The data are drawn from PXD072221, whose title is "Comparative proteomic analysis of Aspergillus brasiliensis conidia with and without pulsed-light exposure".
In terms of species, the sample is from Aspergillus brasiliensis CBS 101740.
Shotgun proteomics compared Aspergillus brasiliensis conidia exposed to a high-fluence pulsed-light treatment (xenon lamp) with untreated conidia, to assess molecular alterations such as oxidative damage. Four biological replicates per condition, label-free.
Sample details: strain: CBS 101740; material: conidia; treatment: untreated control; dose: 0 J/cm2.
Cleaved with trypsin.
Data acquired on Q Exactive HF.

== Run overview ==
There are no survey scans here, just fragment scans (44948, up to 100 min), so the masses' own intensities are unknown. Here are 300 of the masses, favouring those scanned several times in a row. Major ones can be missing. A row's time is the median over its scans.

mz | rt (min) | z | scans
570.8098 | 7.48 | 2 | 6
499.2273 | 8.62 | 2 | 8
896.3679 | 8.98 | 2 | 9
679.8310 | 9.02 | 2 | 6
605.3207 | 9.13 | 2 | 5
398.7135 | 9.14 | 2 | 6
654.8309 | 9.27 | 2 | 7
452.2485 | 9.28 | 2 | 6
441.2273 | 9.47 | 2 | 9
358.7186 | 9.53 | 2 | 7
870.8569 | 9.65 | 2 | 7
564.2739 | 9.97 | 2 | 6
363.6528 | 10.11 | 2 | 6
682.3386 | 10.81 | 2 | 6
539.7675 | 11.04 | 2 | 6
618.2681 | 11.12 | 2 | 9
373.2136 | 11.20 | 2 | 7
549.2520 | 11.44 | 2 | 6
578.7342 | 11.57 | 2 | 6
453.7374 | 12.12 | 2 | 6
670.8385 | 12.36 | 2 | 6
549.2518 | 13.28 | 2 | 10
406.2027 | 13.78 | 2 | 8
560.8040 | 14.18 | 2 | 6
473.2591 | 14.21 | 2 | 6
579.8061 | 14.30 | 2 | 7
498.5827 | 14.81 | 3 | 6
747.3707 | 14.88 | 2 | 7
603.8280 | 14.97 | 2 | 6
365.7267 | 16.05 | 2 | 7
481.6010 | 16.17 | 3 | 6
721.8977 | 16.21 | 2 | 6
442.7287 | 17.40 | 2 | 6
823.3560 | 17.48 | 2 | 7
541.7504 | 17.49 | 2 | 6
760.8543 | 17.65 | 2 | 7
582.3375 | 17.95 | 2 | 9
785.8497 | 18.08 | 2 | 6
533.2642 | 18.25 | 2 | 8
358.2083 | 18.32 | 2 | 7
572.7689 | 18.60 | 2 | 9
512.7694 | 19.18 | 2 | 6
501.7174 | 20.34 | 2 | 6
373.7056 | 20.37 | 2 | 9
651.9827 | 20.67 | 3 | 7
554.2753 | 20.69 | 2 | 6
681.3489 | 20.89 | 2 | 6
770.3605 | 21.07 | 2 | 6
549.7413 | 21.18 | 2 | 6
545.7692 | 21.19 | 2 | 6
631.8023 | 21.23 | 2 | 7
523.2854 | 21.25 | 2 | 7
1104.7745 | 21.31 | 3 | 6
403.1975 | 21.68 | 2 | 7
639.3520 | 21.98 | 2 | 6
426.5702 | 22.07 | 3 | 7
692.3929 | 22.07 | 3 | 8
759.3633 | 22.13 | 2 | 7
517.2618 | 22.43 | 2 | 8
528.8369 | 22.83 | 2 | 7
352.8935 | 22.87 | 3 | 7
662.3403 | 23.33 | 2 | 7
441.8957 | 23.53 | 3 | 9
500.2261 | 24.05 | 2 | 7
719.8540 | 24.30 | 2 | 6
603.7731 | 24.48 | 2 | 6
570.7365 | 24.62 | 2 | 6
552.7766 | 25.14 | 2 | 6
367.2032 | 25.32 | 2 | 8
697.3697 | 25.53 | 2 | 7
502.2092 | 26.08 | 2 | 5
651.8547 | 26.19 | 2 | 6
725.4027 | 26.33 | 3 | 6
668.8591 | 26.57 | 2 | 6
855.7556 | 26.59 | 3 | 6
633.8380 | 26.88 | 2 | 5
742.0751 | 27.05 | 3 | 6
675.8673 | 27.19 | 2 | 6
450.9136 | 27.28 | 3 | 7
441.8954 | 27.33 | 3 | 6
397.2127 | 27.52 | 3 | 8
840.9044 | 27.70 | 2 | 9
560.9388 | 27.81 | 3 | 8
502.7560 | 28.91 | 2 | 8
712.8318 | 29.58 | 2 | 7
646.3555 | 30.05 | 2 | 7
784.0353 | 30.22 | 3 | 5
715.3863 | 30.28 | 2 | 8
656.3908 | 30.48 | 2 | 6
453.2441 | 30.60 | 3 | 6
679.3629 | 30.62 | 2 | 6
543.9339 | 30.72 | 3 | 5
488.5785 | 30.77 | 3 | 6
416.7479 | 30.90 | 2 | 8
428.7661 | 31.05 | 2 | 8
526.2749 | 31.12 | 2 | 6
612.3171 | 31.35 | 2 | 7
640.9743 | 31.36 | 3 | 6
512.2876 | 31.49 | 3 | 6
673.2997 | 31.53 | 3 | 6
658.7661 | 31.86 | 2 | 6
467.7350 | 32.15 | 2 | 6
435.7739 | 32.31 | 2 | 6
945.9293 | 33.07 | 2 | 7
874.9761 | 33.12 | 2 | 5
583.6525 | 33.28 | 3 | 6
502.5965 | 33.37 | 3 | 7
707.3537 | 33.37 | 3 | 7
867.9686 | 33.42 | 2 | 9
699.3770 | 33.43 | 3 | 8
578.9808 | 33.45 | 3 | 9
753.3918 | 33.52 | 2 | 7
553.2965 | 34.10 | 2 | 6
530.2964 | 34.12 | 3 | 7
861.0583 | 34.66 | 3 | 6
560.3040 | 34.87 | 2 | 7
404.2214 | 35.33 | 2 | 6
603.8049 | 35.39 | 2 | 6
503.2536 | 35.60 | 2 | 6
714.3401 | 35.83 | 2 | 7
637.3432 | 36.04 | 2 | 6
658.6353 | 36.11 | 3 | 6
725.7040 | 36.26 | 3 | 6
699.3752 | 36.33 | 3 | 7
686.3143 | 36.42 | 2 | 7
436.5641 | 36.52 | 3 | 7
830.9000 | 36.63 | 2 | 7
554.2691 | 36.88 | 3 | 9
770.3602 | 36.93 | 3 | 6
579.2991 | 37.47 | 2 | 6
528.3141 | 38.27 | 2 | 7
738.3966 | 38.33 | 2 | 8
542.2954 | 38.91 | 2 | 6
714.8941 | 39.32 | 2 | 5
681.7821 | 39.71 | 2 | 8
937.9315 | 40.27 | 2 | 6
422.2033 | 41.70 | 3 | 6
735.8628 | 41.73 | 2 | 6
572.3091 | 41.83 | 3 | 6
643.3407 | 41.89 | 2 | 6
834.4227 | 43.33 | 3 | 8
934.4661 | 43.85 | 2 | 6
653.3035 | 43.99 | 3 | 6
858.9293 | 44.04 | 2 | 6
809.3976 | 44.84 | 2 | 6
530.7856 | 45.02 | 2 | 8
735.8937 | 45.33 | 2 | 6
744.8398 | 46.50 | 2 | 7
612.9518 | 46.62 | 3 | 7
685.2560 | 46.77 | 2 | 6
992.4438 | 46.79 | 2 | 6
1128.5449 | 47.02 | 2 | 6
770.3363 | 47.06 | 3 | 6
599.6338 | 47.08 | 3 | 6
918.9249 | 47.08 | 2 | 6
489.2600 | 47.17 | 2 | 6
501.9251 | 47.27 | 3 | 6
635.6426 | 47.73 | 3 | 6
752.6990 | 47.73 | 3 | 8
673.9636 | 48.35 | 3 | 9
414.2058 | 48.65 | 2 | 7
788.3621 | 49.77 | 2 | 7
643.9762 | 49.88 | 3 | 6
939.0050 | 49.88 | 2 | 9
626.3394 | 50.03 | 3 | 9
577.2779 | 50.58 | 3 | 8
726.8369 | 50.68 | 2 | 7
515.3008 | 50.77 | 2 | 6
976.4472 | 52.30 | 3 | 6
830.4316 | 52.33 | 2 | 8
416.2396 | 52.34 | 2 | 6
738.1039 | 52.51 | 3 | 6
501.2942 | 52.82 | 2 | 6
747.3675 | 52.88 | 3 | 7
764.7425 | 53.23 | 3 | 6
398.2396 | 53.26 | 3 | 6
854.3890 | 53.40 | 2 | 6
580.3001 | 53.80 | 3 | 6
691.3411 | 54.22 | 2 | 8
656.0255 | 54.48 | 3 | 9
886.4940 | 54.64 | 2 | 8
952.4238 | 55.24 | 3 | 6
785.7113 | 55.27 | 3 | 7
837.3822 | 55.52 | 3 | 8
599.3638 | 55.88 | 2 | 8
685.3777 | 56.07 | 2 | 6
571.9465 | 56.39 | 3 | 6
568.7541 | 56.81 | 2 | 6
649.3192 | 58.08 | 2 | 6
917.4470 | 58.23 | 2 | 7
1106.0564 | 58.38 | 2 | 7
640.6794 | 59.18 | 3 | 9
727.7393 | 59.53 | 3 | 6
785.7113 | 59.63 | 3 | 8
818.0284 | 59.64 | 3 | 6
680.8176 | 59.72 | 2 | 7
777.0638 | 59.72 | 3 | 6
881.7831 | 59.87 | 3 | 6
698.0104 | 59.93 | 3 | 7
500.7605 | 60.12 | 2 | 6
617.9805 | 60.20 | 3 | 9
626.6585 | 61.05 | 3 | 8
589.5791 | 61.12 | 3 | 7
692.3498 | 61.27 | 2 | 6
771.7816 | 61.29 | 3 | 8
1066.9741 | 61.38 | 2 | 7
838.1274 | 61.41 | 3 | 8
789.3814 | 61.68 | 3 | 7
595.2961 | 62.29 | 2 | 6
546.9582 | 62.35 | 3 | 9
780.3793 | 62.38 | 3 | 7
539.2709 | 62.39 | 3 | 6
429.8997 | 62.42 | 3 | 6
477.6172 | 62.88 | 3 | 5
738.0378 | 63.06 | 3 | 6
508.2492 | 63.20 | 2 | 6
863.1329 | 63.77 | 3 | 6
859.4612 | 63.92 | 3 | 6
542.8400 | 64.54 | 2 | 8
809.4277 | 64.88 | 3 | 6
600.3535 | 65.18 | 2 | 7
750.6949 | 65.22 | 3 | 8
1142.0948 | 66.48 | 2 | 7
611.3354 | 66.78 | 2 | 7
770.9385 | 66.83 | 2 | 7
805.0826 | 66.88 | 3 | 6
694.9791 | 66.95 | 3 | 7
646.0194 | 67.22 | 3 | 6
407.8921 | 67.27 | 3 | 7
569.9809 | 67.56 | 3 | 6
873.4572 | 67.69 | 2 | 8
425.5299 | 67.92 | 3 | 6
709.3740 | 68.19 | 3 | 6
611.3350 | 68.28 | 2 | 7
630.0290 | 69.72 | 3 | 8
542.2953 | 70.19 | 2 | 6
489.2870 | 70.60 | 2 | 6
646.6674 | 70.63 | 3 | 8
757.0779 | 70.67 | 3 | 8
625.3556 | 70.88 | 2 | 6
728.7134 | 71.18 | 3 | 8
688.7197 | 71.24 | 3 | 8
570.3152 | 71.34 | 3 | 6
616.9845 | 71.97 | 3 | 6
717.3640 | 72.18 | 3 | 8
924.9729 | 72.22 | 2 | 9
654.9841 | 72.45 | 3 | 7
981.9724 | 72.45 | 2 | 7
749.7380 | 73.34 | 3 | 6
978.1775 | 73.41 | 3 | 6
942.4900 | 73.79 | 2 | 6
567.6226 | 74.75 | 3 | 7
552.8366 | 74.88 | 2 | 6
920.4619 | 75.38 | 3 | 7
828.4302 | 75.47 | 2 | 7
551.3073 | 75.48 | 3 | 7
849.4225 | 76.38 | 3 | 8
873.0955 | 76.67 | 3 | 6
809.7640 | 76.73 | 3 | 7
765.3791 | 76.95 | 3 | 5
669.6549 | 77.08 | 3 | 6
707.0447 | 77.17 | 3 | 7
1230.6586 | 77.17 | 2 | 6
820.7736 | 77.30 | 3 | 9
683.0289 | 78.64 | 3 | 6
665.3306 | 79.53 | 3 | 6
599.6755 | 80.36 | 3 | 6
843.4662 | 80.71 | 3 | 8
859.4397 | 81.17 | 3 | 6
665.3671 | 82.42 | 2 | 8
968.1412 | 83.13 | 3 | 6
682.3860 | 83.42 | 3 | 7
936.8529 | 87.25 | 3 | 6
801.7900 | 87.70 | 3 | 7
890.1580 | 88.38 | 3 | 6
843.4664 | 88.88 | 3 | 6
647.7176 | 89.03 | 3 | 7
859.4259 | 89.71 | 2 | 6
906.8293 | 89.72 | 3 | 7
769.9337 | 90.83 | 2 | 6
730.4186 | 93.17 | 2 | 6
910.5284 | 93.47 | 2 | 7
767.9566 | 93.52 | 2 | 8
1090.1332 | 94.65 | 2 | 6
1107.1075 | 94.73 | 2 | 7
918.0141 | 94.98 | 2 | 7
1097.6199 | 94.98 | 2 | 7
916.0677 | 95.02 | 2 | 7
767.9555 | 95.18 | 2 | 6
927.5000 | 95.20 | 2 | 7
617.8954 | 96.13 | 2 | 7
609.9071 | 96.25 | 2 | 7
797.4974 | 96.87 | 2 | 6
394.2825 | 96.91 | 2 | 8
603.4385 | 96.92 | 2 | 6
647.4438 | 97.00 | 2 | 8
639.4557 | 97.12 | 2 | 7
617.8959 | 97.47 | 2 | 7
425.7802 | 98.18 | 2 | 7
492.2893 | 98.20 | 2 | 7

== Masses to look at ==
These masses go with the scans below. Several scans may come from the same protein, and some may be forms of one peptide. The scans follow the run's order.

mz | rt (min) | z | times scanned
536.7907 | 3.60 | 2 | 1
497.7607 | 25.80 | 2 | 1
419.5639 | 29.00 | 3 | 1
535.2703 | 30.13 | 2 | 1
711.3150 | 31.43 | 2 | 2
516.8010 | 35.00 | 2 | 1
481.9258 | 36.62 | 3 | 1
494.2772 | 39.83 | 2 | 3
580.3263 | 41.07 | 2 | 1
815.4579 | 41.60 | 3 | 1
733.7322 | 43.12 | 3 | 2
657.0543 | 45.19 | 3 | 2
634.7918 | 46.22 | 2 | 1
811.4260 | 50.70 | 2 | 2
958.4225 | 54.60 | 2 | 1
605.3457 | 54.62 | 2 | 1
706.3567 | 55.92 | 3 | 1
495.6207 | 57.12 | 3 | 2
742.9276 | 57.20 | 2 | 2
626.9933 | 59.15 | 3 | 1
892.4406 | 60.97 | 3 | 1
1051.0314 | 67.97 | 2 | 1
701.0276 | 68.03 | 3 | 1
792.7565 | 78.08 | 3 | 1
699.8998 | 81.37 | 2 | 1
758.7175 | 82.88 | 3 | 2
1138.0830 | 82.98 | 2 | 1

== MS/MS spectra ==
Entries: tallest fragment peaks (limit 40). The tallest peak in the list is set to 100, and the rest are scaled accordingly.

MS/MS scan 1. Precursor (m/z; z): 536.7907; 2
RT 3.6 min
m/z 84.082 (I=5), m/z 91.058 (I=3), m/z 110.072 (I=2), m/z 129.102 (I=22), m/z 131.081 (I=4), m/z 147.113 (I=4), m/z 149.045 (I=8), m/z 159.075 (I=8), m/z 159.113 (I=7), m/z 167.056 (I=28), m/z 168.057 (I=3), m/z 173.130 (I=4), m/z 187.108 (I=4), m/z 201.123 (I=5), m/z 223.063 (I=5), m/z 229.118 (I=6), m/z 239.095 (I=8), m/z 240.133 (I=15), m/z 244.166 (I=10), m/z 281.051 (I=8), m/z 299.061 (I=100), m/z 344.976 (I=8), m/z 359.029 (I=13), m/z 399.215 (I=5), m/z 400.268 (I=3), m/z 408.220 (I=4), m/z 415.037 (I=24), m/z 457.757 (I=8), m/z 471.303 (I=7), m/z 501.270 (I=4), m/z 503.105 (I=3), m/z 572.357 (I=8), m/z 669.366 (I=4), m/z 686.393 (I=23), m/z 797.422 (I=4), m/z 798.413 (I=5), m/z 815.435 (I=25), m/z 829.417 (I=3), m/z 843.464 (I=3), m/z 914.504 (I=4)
Annotated peaks: y7 815.435, y6 686.393, y1-H2O 129.102, b3-H2O 240.133, y2 244.166, y5 572.357, y8²⁺ 457.757, b2 159.075, y4 471.303, y7-NH3 798.413, Imm-K-NH3 84.082, y7-H2O²⁺ 399.215, y9²⁺ 501.270, y7-H2O 797.422, a2 131.081, y7²⁺ 408.220, y1 147.113, y6-NH3 669.366, y8 914.504, b8 829.417, y3 400.268
Candidate: ASVENTARPK (confident, 99%)

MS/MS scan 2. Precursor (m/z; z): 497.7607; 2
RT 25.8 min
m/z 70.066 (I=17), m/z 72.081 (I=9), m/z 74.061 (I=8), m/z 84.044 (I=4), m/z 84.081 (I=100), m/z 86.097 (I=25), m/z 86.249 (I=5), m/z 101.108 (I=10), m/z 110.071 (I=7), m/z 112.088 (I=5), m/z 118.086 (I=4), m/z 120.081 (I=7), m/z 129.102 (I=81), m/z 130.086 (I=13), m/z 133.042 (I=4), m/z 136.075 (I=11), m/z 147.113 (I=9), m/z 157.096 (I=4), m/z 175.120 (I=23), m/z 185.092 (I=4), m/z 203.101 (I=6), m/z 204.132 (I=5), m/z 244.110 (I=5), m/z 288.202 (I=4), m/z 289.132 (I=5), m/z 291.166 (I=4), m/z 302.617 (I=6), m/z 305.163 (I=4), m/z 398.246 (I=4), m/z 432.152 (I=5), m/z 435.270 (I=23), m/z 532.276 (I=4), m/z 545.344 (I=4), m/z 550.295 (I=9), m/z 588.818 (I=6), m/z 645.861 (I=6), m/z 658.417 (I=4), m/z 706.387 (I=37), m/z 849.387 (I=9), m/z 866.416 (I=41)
Annotated peaks: Imm-K-NH3 84.081, y7 866.416, y6 706.387, Imm-L/I 86.097, y1 175.120, y3 435.270, a1 101.108, y4 550.295, Imm-V 72.081, y7-NH3 849.387, Imm-F 120.081, Imm-R-NH3 112.088, internal C[+57.0215]GVD 432.152, b2 289.132, Imm-C(cam) 133.042, y2-NH3 305.163
Candidate: KC[+57.0215]GVDIFR (confident, 99%)

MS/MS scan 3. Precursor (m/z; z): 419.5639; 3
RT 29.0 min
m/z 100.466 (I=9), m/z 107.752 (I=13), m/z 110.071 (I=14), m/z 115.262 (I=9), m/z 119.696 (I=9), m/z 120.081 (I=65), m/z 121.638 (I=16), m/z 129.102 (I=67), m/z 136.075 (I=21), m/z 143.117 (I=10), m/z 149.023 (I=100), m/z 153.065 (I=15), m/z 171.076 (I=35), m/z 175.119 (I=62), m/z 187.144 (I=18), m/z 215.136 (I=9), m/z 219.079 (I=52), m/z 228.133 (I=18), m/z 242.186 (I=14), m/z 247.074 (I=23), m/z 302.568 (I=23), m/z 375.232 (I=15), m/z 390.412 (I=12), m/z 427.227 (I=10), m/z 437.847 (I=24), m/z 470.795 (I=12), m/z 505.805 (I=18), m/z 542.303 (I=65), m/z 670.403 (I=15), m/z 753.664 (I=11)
Annotated peaks: y5 542.303, y1 175.119, a2 219.079, b2 247.074, y10²⁺ 505.805, internal AGV 228.133, y6 670.403
Candidate: DMAGVLKPQAAR (probable, 90%)

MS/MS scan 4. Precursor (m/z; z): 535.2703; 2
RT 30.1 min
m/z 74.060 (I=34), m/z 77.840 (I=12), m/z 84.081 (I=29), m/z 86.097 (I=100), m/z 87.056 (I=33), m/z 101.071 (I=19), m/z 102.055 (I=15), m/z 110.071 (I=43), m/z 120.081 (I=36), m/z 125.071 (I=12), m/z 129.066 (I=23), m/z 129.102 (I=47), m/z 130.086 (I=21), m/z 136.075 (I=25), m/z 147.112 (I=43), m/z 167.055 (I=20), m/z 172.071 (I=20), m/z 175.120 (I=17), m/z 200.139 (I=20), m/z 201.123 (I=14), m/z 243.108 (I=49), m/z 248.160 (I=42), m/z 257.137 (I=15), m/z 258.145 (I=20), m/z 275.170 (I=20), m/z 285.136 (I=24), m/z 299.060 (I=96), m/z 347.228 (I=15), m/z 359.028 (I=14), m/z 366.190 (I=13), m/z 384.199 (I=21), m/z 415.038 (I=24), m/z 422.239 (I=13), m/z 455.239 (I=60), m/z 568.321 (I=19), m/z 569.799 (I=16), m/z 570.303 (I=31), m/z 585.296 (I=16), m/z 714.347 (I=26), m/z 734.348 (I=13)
Annotated peaks: Imm-L/I 86.097, b3 243.108, y1-H2O 129.102, y1 147.112, Imm-F 120.081, Imm-N 87.056, Imm-K-NH3 84.081, y5 714.347, Imm-Y 136.075, b2 129.066, y1-NH3 130.086, y2-NH3 258.145, y2 275.170, a2 101.071, y4 585.296, Imm-E 102.055, y3 422.239
Candidate: AGNLEYFQK (confident, 99%)

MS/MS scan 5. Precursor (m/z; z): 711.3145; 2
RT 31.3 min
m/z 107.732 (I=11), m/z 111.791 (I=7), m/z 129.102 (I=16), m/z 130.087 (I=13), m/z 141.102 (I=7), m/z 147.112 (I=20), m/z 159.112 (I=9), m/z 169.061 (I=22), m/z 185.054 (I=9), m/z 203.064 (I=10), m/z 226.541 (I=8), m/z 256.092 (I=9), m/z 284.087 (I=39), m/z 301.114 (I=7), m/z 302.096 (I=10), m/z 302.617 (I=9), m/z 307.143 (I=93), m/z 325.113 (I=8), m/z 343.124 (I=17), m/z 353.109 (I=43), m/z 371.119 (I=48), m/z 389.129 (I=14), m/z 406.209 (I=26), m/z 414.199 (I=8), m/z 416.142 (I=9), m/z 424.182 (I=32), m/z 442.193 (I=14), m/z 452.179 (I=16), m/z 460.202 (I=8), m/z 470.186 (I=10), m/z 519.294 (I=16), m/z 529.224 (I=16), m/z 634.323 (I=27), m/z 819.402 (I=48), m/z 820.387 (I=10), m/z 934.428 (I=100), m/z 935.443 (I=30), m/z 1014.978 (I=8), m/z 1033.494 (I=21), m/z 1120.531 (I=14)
Annotated peaks: y8 934.428, y2 307.143, y7 819.402, b4-H2O 371.119, b3-H2O 284.087, y5 634.323, y3 406.209, b2-H2O 169.061, y9 1033.494, y1 147.112, y1-H2O 129.102, y4 519.294, y10 1120.531, b4 389.129, y1-NH3 130.087, b3 302.096, b5-H2O 470.186, internal DS 203.064, internal DGQD 416.142, internal DS-H2O 185.054, internal GQDL 414.199, internal DGQ 301.114
Candidate: EGDSVDGQDLVC[+57.0215]K (confident, 99%)

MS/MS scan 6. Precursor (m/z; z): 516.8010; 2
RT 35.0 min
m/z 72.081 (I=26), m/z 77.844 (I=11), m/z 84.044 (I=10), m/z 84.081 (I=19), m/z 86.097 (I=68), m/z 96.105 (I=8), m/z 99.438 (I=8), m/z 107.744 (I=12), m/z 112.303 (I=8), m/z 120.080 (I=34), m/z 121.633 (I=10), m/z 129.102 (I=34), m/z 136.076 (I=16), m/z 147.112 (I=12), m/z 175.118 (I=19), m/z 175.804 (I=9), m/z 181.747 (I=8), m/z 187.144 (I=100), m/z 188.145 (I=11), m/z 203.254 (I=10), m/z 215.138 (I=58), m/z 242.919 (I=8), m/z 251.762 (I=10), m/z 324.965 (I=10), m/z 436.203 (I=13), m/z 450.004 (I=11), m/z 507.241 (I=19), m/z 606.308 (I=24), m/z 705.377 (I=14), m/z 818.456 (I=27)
Annotated peaks: a2 187.144, Imm-L/I 86.097, b2 215.138, y1-H2O 129.102, y8 818.456, Imm-V 72.081, y6 606.308, Imm-K-NH3 84.081, y5 507.241, y7 705.377, y4 436.203, y1 147.112, a2 M+1 188.145
Candidate: TLLVVASSDK (confident, 99%)

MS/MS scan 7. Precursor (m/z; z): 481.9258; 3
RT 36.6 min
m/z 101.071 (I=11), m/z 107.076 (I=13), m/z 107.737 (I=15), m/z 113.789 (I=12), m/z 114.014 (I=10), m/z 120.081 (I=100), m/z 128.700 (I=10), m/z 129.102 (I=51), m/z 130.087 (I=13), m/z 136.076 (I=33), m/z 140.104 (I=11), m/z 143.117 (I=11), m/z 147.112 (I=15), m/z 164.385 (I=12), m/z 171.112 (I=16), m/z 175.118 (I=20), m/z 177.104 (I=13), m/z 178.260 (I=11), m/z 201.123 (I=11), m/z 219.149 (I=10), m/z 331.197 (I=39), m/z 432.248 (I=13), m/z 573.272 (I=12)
Annotated peaks: nothing assigned
Candidate: unknown

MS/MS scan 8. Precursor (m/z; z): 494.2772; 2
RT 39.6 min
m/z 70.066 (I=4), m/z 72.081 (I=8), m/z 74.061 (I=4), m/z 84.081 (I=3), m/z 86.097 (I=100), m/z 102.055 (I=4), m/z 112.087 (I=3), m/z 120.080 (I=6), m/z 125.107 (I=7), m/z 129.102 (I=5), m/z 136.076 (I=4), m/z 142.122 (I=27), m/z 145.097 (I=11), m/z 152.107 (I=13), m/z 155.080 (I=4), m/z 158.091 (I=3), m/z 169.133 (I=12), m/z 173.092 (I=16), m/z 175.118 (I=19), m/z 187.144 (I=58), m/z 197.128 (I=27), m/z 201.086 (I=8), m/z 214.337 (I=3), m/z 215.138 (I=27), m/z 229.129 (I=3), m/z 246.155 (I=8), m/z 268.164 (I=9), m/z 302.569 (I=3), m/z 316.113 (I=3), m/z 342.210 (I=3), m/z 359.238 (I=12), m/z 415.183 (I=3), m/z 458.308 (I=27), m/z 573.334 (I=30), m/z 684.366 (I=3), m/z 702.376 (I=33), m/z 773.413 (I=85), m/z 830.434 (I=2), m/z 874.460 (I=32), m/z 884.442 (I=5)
Annotated peaks: Imm-L/I 86.097, y7 773.413, a2 187.144, y6 702.376, y8 874.460, y5 573.334, y4 458.308, b2-H2O 197.128, b2 215.138, y1 175.118, internal TA 173.092, y3 359.238, internal TA-CO 145.097, b3-H2O 268.164, internal AE 201.086, y2 246.155, Imm-V 72.081, internal TA-H2O 155.080, Imm-T 74.061, Imm-E 102.055, internal AEDV 415.183, internal AED 316.113, y1-NH3 158.091, y6-H2O 684.366, y2-NH3 229.129, y3-NH3 342.210, Imm-R-NH3 112.087
Candidate: LTAEDVIAR (confident, 99%)

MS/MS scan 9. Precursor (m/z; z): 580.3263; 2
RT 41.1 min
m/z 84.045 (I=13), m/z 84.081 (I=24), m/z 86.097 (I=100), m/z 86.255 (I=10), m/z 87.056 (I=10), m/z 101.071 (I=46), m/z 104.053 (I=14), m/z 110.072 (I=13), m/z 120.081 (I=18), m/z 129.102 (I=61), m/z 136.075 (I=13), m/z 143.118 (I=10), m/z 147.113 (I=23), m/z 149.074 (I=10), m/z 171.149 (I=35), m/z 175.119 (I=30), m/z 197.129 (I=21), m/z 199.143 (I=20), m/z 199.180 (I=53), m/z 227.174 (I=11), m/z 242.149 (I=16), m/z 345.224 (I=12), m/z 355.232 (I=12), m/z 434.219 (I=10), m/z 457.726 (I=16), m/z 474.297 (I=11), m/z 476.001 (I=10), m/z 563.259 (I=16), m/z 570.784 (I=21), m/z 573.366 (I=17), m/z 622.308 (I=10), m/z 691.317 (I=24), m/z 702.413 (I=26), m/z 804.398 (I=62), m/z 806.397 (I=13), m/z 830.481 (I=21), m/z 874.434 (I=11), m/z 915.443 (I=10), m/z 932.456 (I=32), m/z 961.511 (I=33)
Annotated peaks: Imm-L/I 86.097, Imm-Q 101.071, a2 171.149, y8 961.511, y1 175.119, y6 702.413, y7 830.481, b2 199.143, y5 573.366, Imm-M 104.053, Imm-E-H2O 84.045, y4 474.297
Candidate: VVMQEVIVSR (confident, 99%)

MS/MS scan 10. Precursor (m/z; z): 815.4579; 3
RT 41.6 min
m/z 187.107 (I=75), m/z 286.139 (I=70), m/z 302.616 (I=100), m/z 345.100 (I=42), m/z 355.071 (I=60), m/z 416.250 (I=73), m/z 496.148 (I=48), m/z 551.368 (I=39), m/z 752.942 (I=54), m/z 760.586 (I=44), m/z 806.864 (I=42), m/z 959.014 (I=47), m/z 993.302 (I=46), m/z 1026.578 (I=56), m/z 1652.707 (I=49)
Annotated peaks: y4 416.250, b3 286.139, y10 1026.578, y19²⁺ 959.014
Candidate: GDIIKPTLHDAAGKPLDVSVPATK with an M+1 precursor (possible, 60%)

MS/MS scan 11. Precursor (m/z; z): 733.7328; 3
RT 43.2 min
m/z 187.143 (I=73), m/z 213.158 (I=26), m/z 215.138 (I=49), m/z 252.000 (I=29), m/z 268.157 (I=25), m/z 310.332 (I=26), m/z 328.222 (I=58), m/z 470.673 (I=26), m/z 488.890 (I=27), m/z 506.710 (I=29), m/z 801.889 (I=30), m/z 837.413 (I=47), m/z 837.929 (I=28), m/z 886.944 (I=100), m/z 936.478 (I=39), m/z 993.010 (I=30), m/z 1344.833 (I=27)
Annotated peaks: y18²⁺ 886.944, a2 187.143, b3 328.222, b2 215.138, y17²⁺ 837.413, y19²⁺ 936.478, y16²⁺ 801.889, y20²⁺ 993.010, internal LV 213.158
Candidate: TLLVVASSDKGLC[+57.0215]GGIHSGLSK (possible, 60%)

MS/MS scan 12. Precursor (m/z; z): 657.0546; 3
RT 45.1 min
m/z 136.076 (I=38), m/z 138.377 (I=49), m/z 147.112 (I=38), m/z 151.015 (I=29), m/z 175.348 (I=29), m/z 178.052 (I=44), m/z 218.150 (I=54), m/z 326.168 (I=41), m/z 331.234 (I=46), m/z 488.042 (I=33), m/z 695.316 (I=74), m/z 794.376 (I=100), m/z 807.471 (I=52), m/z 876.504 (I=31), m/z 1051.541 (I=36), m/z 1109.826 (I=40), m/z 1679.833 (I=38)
Annotated peaks: y2 218.150, y3 331.234, Imm-Y 136.076, y1 147.112, b15²⁺ 876.504
Candidate: KLDKRPGLYLEPLDLAK (possible, 60%)

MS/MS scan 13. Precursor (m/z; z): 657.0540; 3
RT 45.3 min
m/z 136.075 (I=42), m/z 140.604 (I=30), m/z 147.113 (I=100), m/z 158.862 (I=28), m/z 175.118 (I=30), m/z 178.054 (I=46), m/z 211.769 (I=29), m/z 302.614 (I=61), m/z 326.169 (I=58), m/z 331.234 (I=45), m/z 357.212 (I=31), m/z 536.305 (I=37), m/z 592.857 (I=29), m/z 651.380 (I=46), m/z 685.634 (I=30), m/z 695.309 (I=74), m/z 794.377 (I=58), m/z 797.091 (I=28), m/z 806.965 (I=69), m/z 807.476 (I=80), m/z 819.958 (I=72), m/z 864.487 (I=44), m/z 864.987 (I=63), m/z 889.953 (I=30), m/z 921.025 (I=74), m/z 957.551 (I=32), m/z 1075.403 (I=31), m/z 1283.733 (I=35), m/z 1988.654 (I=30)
Annotated peaks: y1 147.113, y16²⁺ 921.025, b14²⁺ 819.958, y14²⁺ 806.965, y15²⁺ M+1 864.987, internal PLD 326.169, p-NH3³⁺ 651.380, y3 331.234, y15²⁺ 864.487, Imm-Y 136.075, b3 357.212, b10²⁺ 592.857
Candidate: KLDKRPGLYLEPLDLAK (probable, 90%)

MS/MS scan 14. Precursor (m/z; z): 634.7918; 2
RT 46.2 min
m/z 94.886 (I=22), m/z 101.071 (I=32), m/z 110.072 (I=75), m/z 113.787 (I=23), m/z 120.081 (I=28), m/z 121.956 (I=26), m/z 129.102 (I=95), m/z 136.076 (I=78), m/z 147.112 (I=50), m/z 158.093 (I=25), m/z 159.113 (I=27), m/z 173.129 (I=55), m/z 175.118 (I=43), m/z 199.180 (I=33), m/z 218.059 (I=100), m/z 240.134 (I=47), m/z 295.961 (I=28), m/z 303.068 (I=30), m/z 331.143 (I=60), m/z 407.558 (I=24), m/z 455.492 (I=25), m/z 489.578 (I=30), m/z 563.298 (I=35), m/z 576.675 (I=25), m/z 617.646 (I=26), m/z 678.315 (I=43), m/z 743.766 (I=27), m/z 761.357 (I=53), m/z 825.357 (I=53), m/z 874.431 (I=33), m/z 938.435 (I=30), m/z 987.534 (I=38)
Annotated peaks: b2 218.059, b3 331.143, y6 825.357, y6-CH4SO 761.357, y5 678.315, y1 175.118, y4 563.298, y7 938.435, y1-NH3 158.093
Candidate: GC[+57.0215]LIM[+15.9949]DTTWR (confident, 99%)

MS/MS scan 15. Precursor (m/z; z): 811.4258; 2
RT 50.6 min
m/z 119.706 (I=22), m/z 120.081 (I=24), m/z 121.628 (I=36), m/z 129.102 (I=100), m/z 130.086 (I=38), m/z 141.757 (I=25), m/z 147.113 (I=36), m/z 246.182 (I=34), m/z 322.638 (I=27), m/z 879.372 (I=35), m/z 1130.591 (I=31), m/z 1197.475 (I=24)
Annotated peaks: y1-H2O 129.102, y1-NH3 130.086, y1 147.113, b8 879.372, y2 246.182, y11 1130.591
Candidate: KAYESANDLLGDVVK (probable, 90%)

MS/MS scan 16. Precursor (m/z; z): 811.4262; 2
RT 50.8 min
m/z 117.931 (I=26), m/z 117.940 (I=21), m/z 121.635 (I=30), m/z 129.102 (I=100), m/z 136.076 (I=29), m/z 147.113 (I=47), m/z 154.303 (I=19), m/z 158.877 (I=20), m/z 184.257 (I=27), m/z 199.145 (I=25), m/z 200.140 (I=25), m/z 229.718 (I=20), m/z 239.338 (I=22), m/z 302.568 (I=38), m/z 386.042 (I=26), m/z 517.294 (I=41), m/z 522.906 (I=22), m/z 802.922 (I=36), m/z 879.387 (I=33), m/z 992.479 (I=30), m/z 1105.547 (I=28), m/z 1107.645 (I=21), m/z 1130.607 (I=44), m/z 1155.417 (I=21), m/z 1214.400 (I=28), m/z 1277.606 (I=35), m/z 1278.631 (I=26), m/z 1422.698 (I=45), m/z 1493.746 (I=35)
The same precursor as scan 15 and at about the same time. The peaks in common include that scan's b8, y1 and y11.
Annotated peaks: y1-H2O 129.102, y1 147.113, y13 1422.698, y11 1130.607, y5 517.294, p-NH3²⁺ 802.922, y14 1493.746, b12 1277.606, b8 879.387, b9 992.479, Imm-Y 136.076, b10 1105.547, internal VV 199.145, b2 200.140
Candidate: KAYESANDLLGDVVK (confident, 99%)

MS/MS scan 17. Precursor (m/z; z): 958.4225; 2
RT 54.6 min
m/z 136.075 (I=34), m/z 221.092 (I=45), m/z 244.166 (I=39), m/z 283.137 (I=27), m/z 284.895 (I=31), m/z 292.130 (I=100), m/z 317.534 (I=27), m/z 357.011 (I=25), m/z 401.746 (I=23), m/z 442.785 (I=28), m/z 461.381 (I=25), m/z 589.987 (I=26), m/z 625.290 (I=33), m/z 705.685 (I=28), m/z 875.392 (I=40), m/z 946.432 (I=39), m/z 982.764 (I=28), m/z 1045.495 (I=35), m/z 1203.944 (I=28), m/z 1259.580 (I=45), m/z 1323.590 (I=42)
Annotated peaks: b3 292.130, b2 221.092, y11 1323.590, y7 875.392, y8 946.432, y2 244.166, y9 1045.495, Imm-Y 136.075, y5 625.290
Candidate: YGAATEYDVASYAM[+15.9949]YPK (confident, 99%)

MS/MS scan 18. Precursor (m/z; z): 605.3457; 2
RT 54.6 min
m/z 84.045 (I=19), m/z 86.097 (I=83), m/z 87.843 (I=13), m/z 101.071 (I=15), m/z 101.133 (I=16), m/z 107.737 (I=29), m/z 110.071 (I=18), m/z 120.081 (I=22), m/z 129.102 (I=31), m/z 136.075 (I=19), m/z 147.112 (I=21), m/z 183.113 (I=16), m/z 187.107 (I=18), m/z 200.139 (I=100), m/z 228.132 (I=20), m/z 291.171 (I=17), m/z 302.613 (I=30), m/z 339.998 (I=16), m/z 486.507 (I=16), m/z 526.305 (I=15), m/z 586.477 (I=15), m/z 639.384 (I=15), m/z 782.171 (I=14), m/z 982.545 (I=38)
Annotated peaks: a2 200.139, Imm-L/I 86.097, y8 982.545, y1-H2O 129.102, y1 147.112, b2 228.132, Imm-E-H2O 84.045, Imm-H 110.071, y4 526.305, y5 639.384
Candidate: NIETILHELK (probable, 90%)

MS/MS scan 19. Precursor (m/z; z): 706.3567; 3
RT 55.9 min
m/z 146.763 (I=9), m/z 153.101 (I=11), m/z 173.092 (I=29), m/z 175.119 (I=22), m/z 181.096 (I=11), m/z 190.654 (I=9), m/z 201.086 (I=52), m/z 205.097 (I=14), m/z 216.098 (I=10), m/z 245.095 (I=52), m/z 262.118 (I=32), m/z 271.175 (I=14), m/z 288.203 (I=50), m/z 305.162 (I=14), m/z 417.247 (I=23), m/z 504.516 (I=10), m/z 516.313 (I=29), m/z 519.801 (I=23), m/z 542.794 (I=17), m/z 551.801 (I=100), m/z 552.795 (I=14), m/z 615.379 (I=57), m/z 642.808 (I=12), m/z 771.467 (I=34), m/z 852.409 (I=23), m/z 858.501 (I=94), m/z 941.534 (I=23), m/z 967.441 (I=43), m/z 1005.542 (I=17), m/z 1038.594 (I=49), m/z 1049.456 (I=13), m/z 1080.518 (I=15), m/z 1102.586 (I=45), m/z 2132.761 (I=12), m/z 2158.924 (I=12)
Annotated peaks: y10²⁺ 551.801, y8 858.501, y5 615.379, b2 201.086, internal PM[+15.9949] 245.095, y2 288.203, y10-CH4SO 1038.594, y10 1102.586, y7 771.467, y4 516.313, a2 173.092, y10-CH4SO²⁺ 519.801, y3 417.247, y9-CH4SO 941.534, y1 175.119, y10-H2O²⁺ 542.794, y9 1005.542, y2-NH3 271.175, internal SQ 216.098
Candidate: AELGDSSQVGAPM[+15.9949]SGVVVEIR (confident, 99%)
Probably mixed in: FGGALDGAAEEFTK, 2+, precursor 706.84. Ions: b2 205.097, b3 262.118, y8 852.409, y9 967.441, y10 1080.518

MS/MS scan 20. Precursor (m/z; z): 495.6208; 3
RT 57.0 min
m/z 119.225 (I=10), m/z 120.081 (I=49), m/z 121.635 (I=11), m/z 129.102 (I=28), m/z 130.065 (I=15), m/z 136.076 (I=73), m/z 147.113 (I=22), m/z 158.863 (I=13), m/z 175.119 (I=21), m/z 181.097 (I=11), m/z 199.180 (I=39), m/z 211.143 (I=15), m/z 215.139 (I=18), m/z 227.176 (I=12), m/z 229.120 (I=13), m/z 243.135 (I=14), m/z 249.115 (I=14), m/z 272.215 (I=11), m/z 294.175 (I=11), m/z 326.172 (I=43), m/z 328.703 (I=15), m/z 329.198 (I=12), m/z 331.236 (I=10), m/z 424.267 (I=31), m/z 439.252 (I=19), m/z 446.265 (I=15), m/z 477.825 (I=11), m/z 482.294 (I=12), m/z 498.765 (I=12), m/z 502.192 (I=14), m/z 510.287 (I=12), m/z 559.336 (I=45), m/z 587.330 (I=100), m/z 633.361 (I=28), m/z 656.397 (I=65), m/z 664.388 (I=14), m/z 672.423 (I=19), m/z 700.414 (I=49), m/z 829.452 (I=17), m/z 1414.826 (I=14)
Annotated peaks: b5 587.330, Imm-Y 136.076, y6 656.397, b6 700.414, a5 559.336, internal PLD 326.172, b4 424.267, y1-H2O 129.102, y1 147.113, a6 672.423, internal PLDL 439.252, internal LE-CO 215.139, b7 829.452, y6²⁺ 328.703, y4 446.265, internal PL 211.143, internal LE 243.135, internal LD 229.120, y3 331.236
Candidate: RPGLYLEPLDLAK (confident, 99%)

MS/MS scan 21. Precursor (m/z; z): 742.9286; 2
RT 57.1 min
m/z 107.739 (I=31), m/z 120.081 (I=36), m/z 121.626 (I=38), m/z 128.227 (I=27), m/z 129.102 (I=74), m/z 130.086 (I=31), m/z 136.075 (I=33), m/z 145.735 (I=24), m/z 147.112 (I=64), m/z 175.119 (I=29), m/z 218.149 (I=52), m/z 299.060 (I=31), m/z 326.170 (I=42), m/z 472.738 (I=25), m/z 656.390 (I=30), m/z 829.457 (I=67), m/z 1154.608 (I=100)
The same neutral mass as scan 20, at another charge and at about the same time. The peaks in common include that scan's b7, y1 and y6.
Annotated peaks: b10 1154.608, y1-H2O 129.102, b7 829.457, y1 147.112, y2 218.149, internal PLD 326.170, Imm-Y 136.075, y1-NH3 130.086, y6 656.390
Candidate: RPGLYLEPLDLAK (probable, 90%)

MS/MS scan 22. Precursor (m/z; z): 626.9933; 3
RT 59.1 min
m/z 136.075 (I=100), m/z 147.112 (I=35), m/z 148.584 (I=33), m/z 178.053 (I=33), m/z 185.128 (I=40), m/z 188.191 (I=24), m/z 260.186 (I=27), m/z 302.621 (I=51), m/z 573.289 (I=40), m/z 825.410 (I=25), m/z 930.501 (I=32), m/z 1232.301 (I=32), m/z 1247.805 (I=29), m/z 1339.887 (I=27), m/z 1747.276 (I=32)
Annotated peaks: Imm-Y 136.075, y5 573.289, b2 185.128, y1 147.112, y8 930.501
Candidate: LAYFPNDKPFIPDDVK (probable, 90%)

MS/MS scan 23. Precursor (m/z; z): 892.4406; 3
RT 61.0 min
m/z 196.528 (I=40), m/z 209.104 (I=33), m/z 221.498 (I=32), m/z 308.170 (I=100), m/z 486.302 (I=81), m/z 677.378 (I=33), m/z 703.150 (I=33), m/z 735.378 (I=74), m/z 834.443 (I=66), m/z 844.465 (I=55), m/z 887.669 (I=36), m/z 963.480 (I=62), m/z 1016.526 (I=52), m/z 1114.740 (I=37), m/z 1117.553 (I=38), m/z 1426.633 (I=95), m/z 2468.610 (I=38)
Annotated peaks: b3 308.170, y12 1426.633, y4 486.302, b8 735.378, b9 834.443, b10 963.480, y7 844.465, y9 1016.526, b12-H2O 1117.553, internal HA 209.104
Candidate: AVHAAEGVVEATIC[+57.0215]YSGDMLNPNKK with an M+1 precursor (probable, 90%)

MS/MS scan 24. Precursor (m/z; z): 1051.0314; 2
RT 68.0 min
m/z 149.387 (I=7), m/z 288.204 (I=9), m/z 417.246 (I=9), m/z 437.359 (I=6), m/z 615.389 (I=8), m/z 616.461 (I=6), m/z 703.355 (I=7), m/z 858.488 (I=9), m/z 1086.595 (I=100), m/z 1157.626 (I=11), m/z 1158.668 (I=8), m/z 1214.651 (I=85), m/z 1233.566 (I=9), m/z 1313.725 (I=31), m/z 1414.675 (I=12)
Compared with scan 19, this peptide measures about 16.00 Da lighter. Recurring here: that scan's y2, y3, y5 and y8. Moved by the same mass: scan 19's y10 to 1086.595.
Annotated peaks: y10 1086.595, y12 1214.651, y13 1313.725, y11 1157.626, y3 417.246, y2 288.204, y8 858.488, y5 615.389
Candidate: AELGDSSQVGAPMSGVVVEIR (probable, 90%)

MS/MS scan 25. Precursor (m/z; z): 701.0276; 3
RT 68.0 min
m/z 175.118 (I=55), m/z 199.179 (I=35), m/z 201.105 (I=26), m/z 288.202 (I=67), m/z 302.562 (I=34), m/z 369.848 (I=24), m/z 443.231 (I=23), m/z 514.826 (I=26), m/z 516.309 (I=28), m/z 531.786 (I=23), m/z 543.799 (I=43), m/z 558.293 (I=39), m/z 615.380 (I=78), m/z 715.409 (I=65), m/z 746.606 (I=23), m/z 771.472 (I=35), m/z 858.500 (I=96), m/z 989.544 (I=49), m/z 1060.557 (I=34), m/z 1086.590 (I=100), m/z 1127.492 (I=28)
The same neutral mass as scan 24, at another charge and at about the same time. Shared peaks include scan 24's y2, y5, y8 and y10.
Annotated peaks: y10 1086.590, y8 858.500, y5 615.380, y2 288.202, y1 175.118, y9 989.544, y10²⁺ 543.799, y7 771.472, y4 516.309
Candidate: AELGDSSQVGAPMSGVVVEIR (probable, 90%)

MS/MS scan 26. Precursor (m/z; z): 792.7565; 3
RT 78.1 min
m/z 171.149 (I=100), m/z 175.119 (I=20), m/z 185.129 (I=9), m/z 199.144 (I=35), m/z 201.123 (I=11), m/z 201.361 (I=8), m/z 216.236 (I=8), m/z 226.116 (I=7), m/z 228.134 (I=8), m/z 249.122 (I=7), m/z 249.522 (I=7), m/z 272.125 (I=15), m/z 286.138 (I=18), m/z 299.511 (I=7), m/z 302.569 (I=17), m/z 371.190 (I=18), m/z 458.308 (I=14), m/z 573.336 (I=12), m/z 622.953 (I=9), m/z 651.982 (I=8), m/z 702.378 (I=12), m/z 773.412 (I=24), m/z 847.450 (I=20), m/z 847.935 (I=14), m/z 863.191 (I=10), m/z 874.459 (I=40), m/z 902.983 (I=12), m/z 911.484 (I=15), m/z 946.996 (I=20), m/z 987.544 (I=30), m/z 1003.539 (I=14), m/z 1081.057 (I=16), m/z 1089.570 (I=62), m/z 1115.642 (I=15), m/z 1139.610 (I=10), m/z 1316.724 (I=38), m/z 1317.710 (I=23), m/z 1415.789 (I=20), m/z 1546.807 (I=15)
Compared with scan 8, the neutral mass is about 1388.71 Da heavier. The peaks in common include that scan's y1, y4, y5, y6, y7 and y8.
Annotated peaks: a2 171.149, y20²⁺ 1089.570, y8 874.459, y12 1316.724, b2 199.144, y9 987.544, y7 773.412, y15²⁺ 847.450, y17²⁺ 946.996, y13 1415.789, y1 175.119, b4 371.190, internal GDL 286.138, y20-NH3²⁺ 1081.057, y14 1546.807, internal VGD 272.125, y16²⁺ 911.484, y10 1115.642, y4 458.308, y18²⁺ 1003.539, y5 573.336, y6 702.378, internal LA 185.129
Candidate: VVGDLAQFMVSNKLTAEDVIAR (confident, 99%)

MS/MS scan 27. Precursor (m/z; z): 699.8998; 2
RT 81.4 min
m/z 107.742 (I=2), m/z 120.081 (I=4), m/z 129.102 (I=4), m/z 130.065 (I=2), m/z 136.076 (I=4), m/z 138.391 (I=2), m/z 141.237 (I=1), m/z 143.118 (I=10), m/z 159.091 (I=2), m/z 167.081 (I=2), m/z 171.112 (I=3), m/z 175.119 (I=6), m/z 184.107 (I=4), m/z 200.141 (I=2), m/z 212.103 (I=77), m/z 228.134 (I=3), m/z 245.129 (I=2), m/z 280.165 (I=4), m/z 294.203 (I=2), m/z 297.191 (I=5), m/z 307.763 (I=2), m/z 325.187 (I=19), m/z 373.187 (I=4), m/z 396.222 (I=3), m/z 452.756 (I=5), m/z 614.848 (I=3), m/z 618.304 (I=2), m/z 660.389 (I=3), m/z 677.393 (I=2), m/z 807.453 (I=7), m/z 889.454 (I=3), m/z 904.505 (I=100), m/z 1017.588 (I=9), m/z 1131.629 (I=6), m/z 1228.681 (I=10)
Annotated peaks: y7 904.505, internal PN 212.103, internal PNI 325.187, y10 1228.681, a2 143.118, y8 1017.588, y6 807.453, y1 175.119, y9 1131.629, y7²⁺ 452.756, internal PN-CO 184.107, Imm-F 120.081, internal PFQ 373.187, b2 171.112, y5 660.389, internal NI 228.134, y10²⁺ 614.848, internal NI-CO 200.141, internal PF 245.129
Candidate: AVPNIPFQMLLR (confident, 99%)

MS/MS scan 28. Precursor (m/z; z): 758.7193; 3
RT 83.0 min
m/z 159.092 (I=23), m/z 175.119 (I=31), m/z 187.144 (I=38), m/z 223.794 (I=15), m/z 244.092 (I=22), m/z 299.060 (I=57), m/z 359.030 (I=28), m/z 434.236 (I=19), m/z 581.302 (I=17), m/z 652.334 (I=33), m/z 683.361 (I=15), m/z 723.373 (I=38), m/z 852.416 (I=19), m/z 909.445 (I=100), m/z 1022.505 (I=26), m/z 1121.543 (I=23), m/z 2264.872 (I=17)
Annotated peaks: y9 909.445, a2 187.144, y7 723.373, y6 652.334, y1 175.119, b11-H2O 1121.543, internal DQ 244.092, y4 434.236, y8 852.416, y5 581.302
Candidate: TIGLDQYGYGALLGEAAFTSAR (probable, 90%)

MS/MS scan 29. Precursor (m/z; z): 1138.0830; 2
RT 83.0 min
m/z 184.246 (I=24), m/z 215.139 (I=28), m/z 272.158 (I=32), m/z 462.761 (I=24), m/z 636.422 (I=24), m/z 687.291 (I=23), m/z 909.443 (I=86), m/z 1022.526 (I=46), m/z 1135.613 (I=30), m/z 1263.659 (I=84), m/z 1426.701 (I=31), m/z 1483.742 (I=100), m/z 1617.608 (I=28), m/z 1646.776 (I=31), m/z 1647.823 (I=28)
Annotated peaks: y15 1483.742, y9 909.443, y13 1263.659, y10 1022.526, b3 272.158, y11 1135.613, b2 215.139
Candidate: TIGLDQYGYGALLGEAAFTSAR with an M+1 precursor (probable, 90%)

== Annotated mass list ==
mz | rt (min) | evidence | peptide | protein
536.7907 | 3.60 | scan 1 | ASVENTARPK | Pyruvate carboxylase (A0A1L9UI34)
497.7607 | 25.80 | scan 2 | KC[+57.0215]GVDIFR | Pyruvate carboxylase (A0A1L9UI34)
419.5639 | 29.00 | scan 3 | DMAGVLKPQAAR | Pyruvate carboxylase (A0A1L9UI34)
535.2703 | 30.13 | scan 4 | AGNLEYFQK | L-tyrosine decarboxylase C-terminal domain-containing protein (A0A1L9V2J7)
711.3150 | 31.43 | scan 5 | EGDSVDGQDLVC[+57.0215]K | Pyruvate carboxylase (A0A1L9UI34)
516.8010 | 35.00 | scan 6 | TLLVVASSDK | ATP synthase subunit gamma (A0A1L9UTK2)
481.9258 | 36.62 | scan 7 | unlabelled | -
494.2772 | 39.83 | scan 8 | LTAEDVIAR | Pyruvate carboxylase (A0A1L9UI34)
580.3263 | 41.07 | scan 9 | VVMQEVIVSR | L-tyrosine decarboxylase C-terminal domain-containing protein (A0A1L9V2J7)
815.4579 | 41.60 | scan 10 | GDIIKPTLHDAAGKPLDVSVPATK with an M+1 precursor (uncertain) | Pyruvate carboxylase (A0A1L9UI34), if the peptide is right
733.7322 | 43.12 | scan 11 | TLLVVASSDKGLC[+57.0215]GGIHSGLSK (uncertain) | ATP synthase subunit gamma (A0A1L9UTK2), if the peptide is right
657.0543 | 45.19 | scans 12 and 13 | KLDKRPGLYLEPLDLAK | Pyruvate carboxylase (A0A1L9UI34)
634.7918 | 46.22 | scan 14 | GC[+57.0215]LIM[+15.9949]DTTWR | Pyruvate carboxylase (A0A1L9UI34)
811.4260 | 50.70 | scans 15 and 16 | KAYESANDLLGDVVK | Pyruvate carboxylase (A0A1L9UI34)
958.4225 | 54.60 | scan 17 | YGAATEYDVASYAM[+15.9949]YPK | Pyruvate carboxylase (A0A1L9UI34)
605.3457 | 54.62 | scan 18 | NIETILHELK | L-tyrosine decarboxylase C-terminal domain-containing protein (A0A1L9V2J7)
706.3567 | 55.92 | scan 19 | AELGDSSQVGAPM[+15.9949]SGVVVEIR | Pyruvate carboxylase (A0A1L9UI34)
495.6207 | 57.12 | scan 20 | RPGLYLEPLDLAK | Pyruvate carboxylase (A0A1L9UI34)
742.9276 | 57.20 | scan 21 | RPGLYLEPLDLAK | Pyruvate carboxylase (A0A1L9UI34)
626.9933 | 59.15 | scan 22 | LAYFPNDKPFIPDDVK | L-tyrosine decarboxylase C-terminal domain-containing protein (A0A1L9V2J7)
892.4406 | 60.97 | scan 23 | AVHAAEGVVEATIC[+57.0215]YSGDMLNPNKK with an M+1 precursor | Pyruvate carboxylase (A0A1L9UI34)
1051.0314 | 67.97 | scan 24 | AELGDSSQVGAPMSGVVVEIR | Pyruvate carboxylase (A0A1L9UI34)
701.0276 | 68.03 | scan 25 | AELGDSSQVGAPMSGVVVEIR | Pyruvate carboxylase (A0A1L9UI34)
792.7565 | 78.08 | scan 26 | VVGDLAQFMVSNKLTAEDVIAR | Pyruvate carboxylase (A0A1L9UI34)
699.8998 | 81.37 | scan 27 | AVPNIPFQMLLR | Pyruvate carboxylase (A0A1L9UI34)
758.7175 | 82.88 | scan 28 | TIGLDQYGYGALLGEAAFTSAR | L-tyrosine decarboxylase C-terminal domain-containing protein (A0A1L9V2J7)
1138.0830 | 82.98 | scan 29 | TIGLDQYGYGALLGEAAFTSAR with an M+1 precursor | L-tyrosine decarboxylase C-terminal domain-containing protein (A0A1L9V2J7)

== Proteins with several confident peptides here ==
- Scans 1, 2, 3, 5, 8, 13, 14, 15, 16, 17, 19, 20, 21, 23, 24, 25, 26 and 27: 14 peptides of Pyruvate carboxylase (ASPBRDRAFT_127560, A0A1L9UI34). These scans cover residues 577-586, 648-659, 683-690, 707-731, 756-767, 904-918, 925-946, 985-1001, 1010-1026, 1106-1136 and 1176-1188 of its 1192 residues. Scans 10 and 12 may belong here too.
- Scans 4, 9, 18, 22, 28 and 29: 5 peptides of L-tyrosine decarboxylase C-terminal domain-containing protein (ASPBRDRAFT_71362, A0A1L9V2J7). These scans cover residues 25-43, 47-62, 491-512 and 699-708 of its 1053 residues.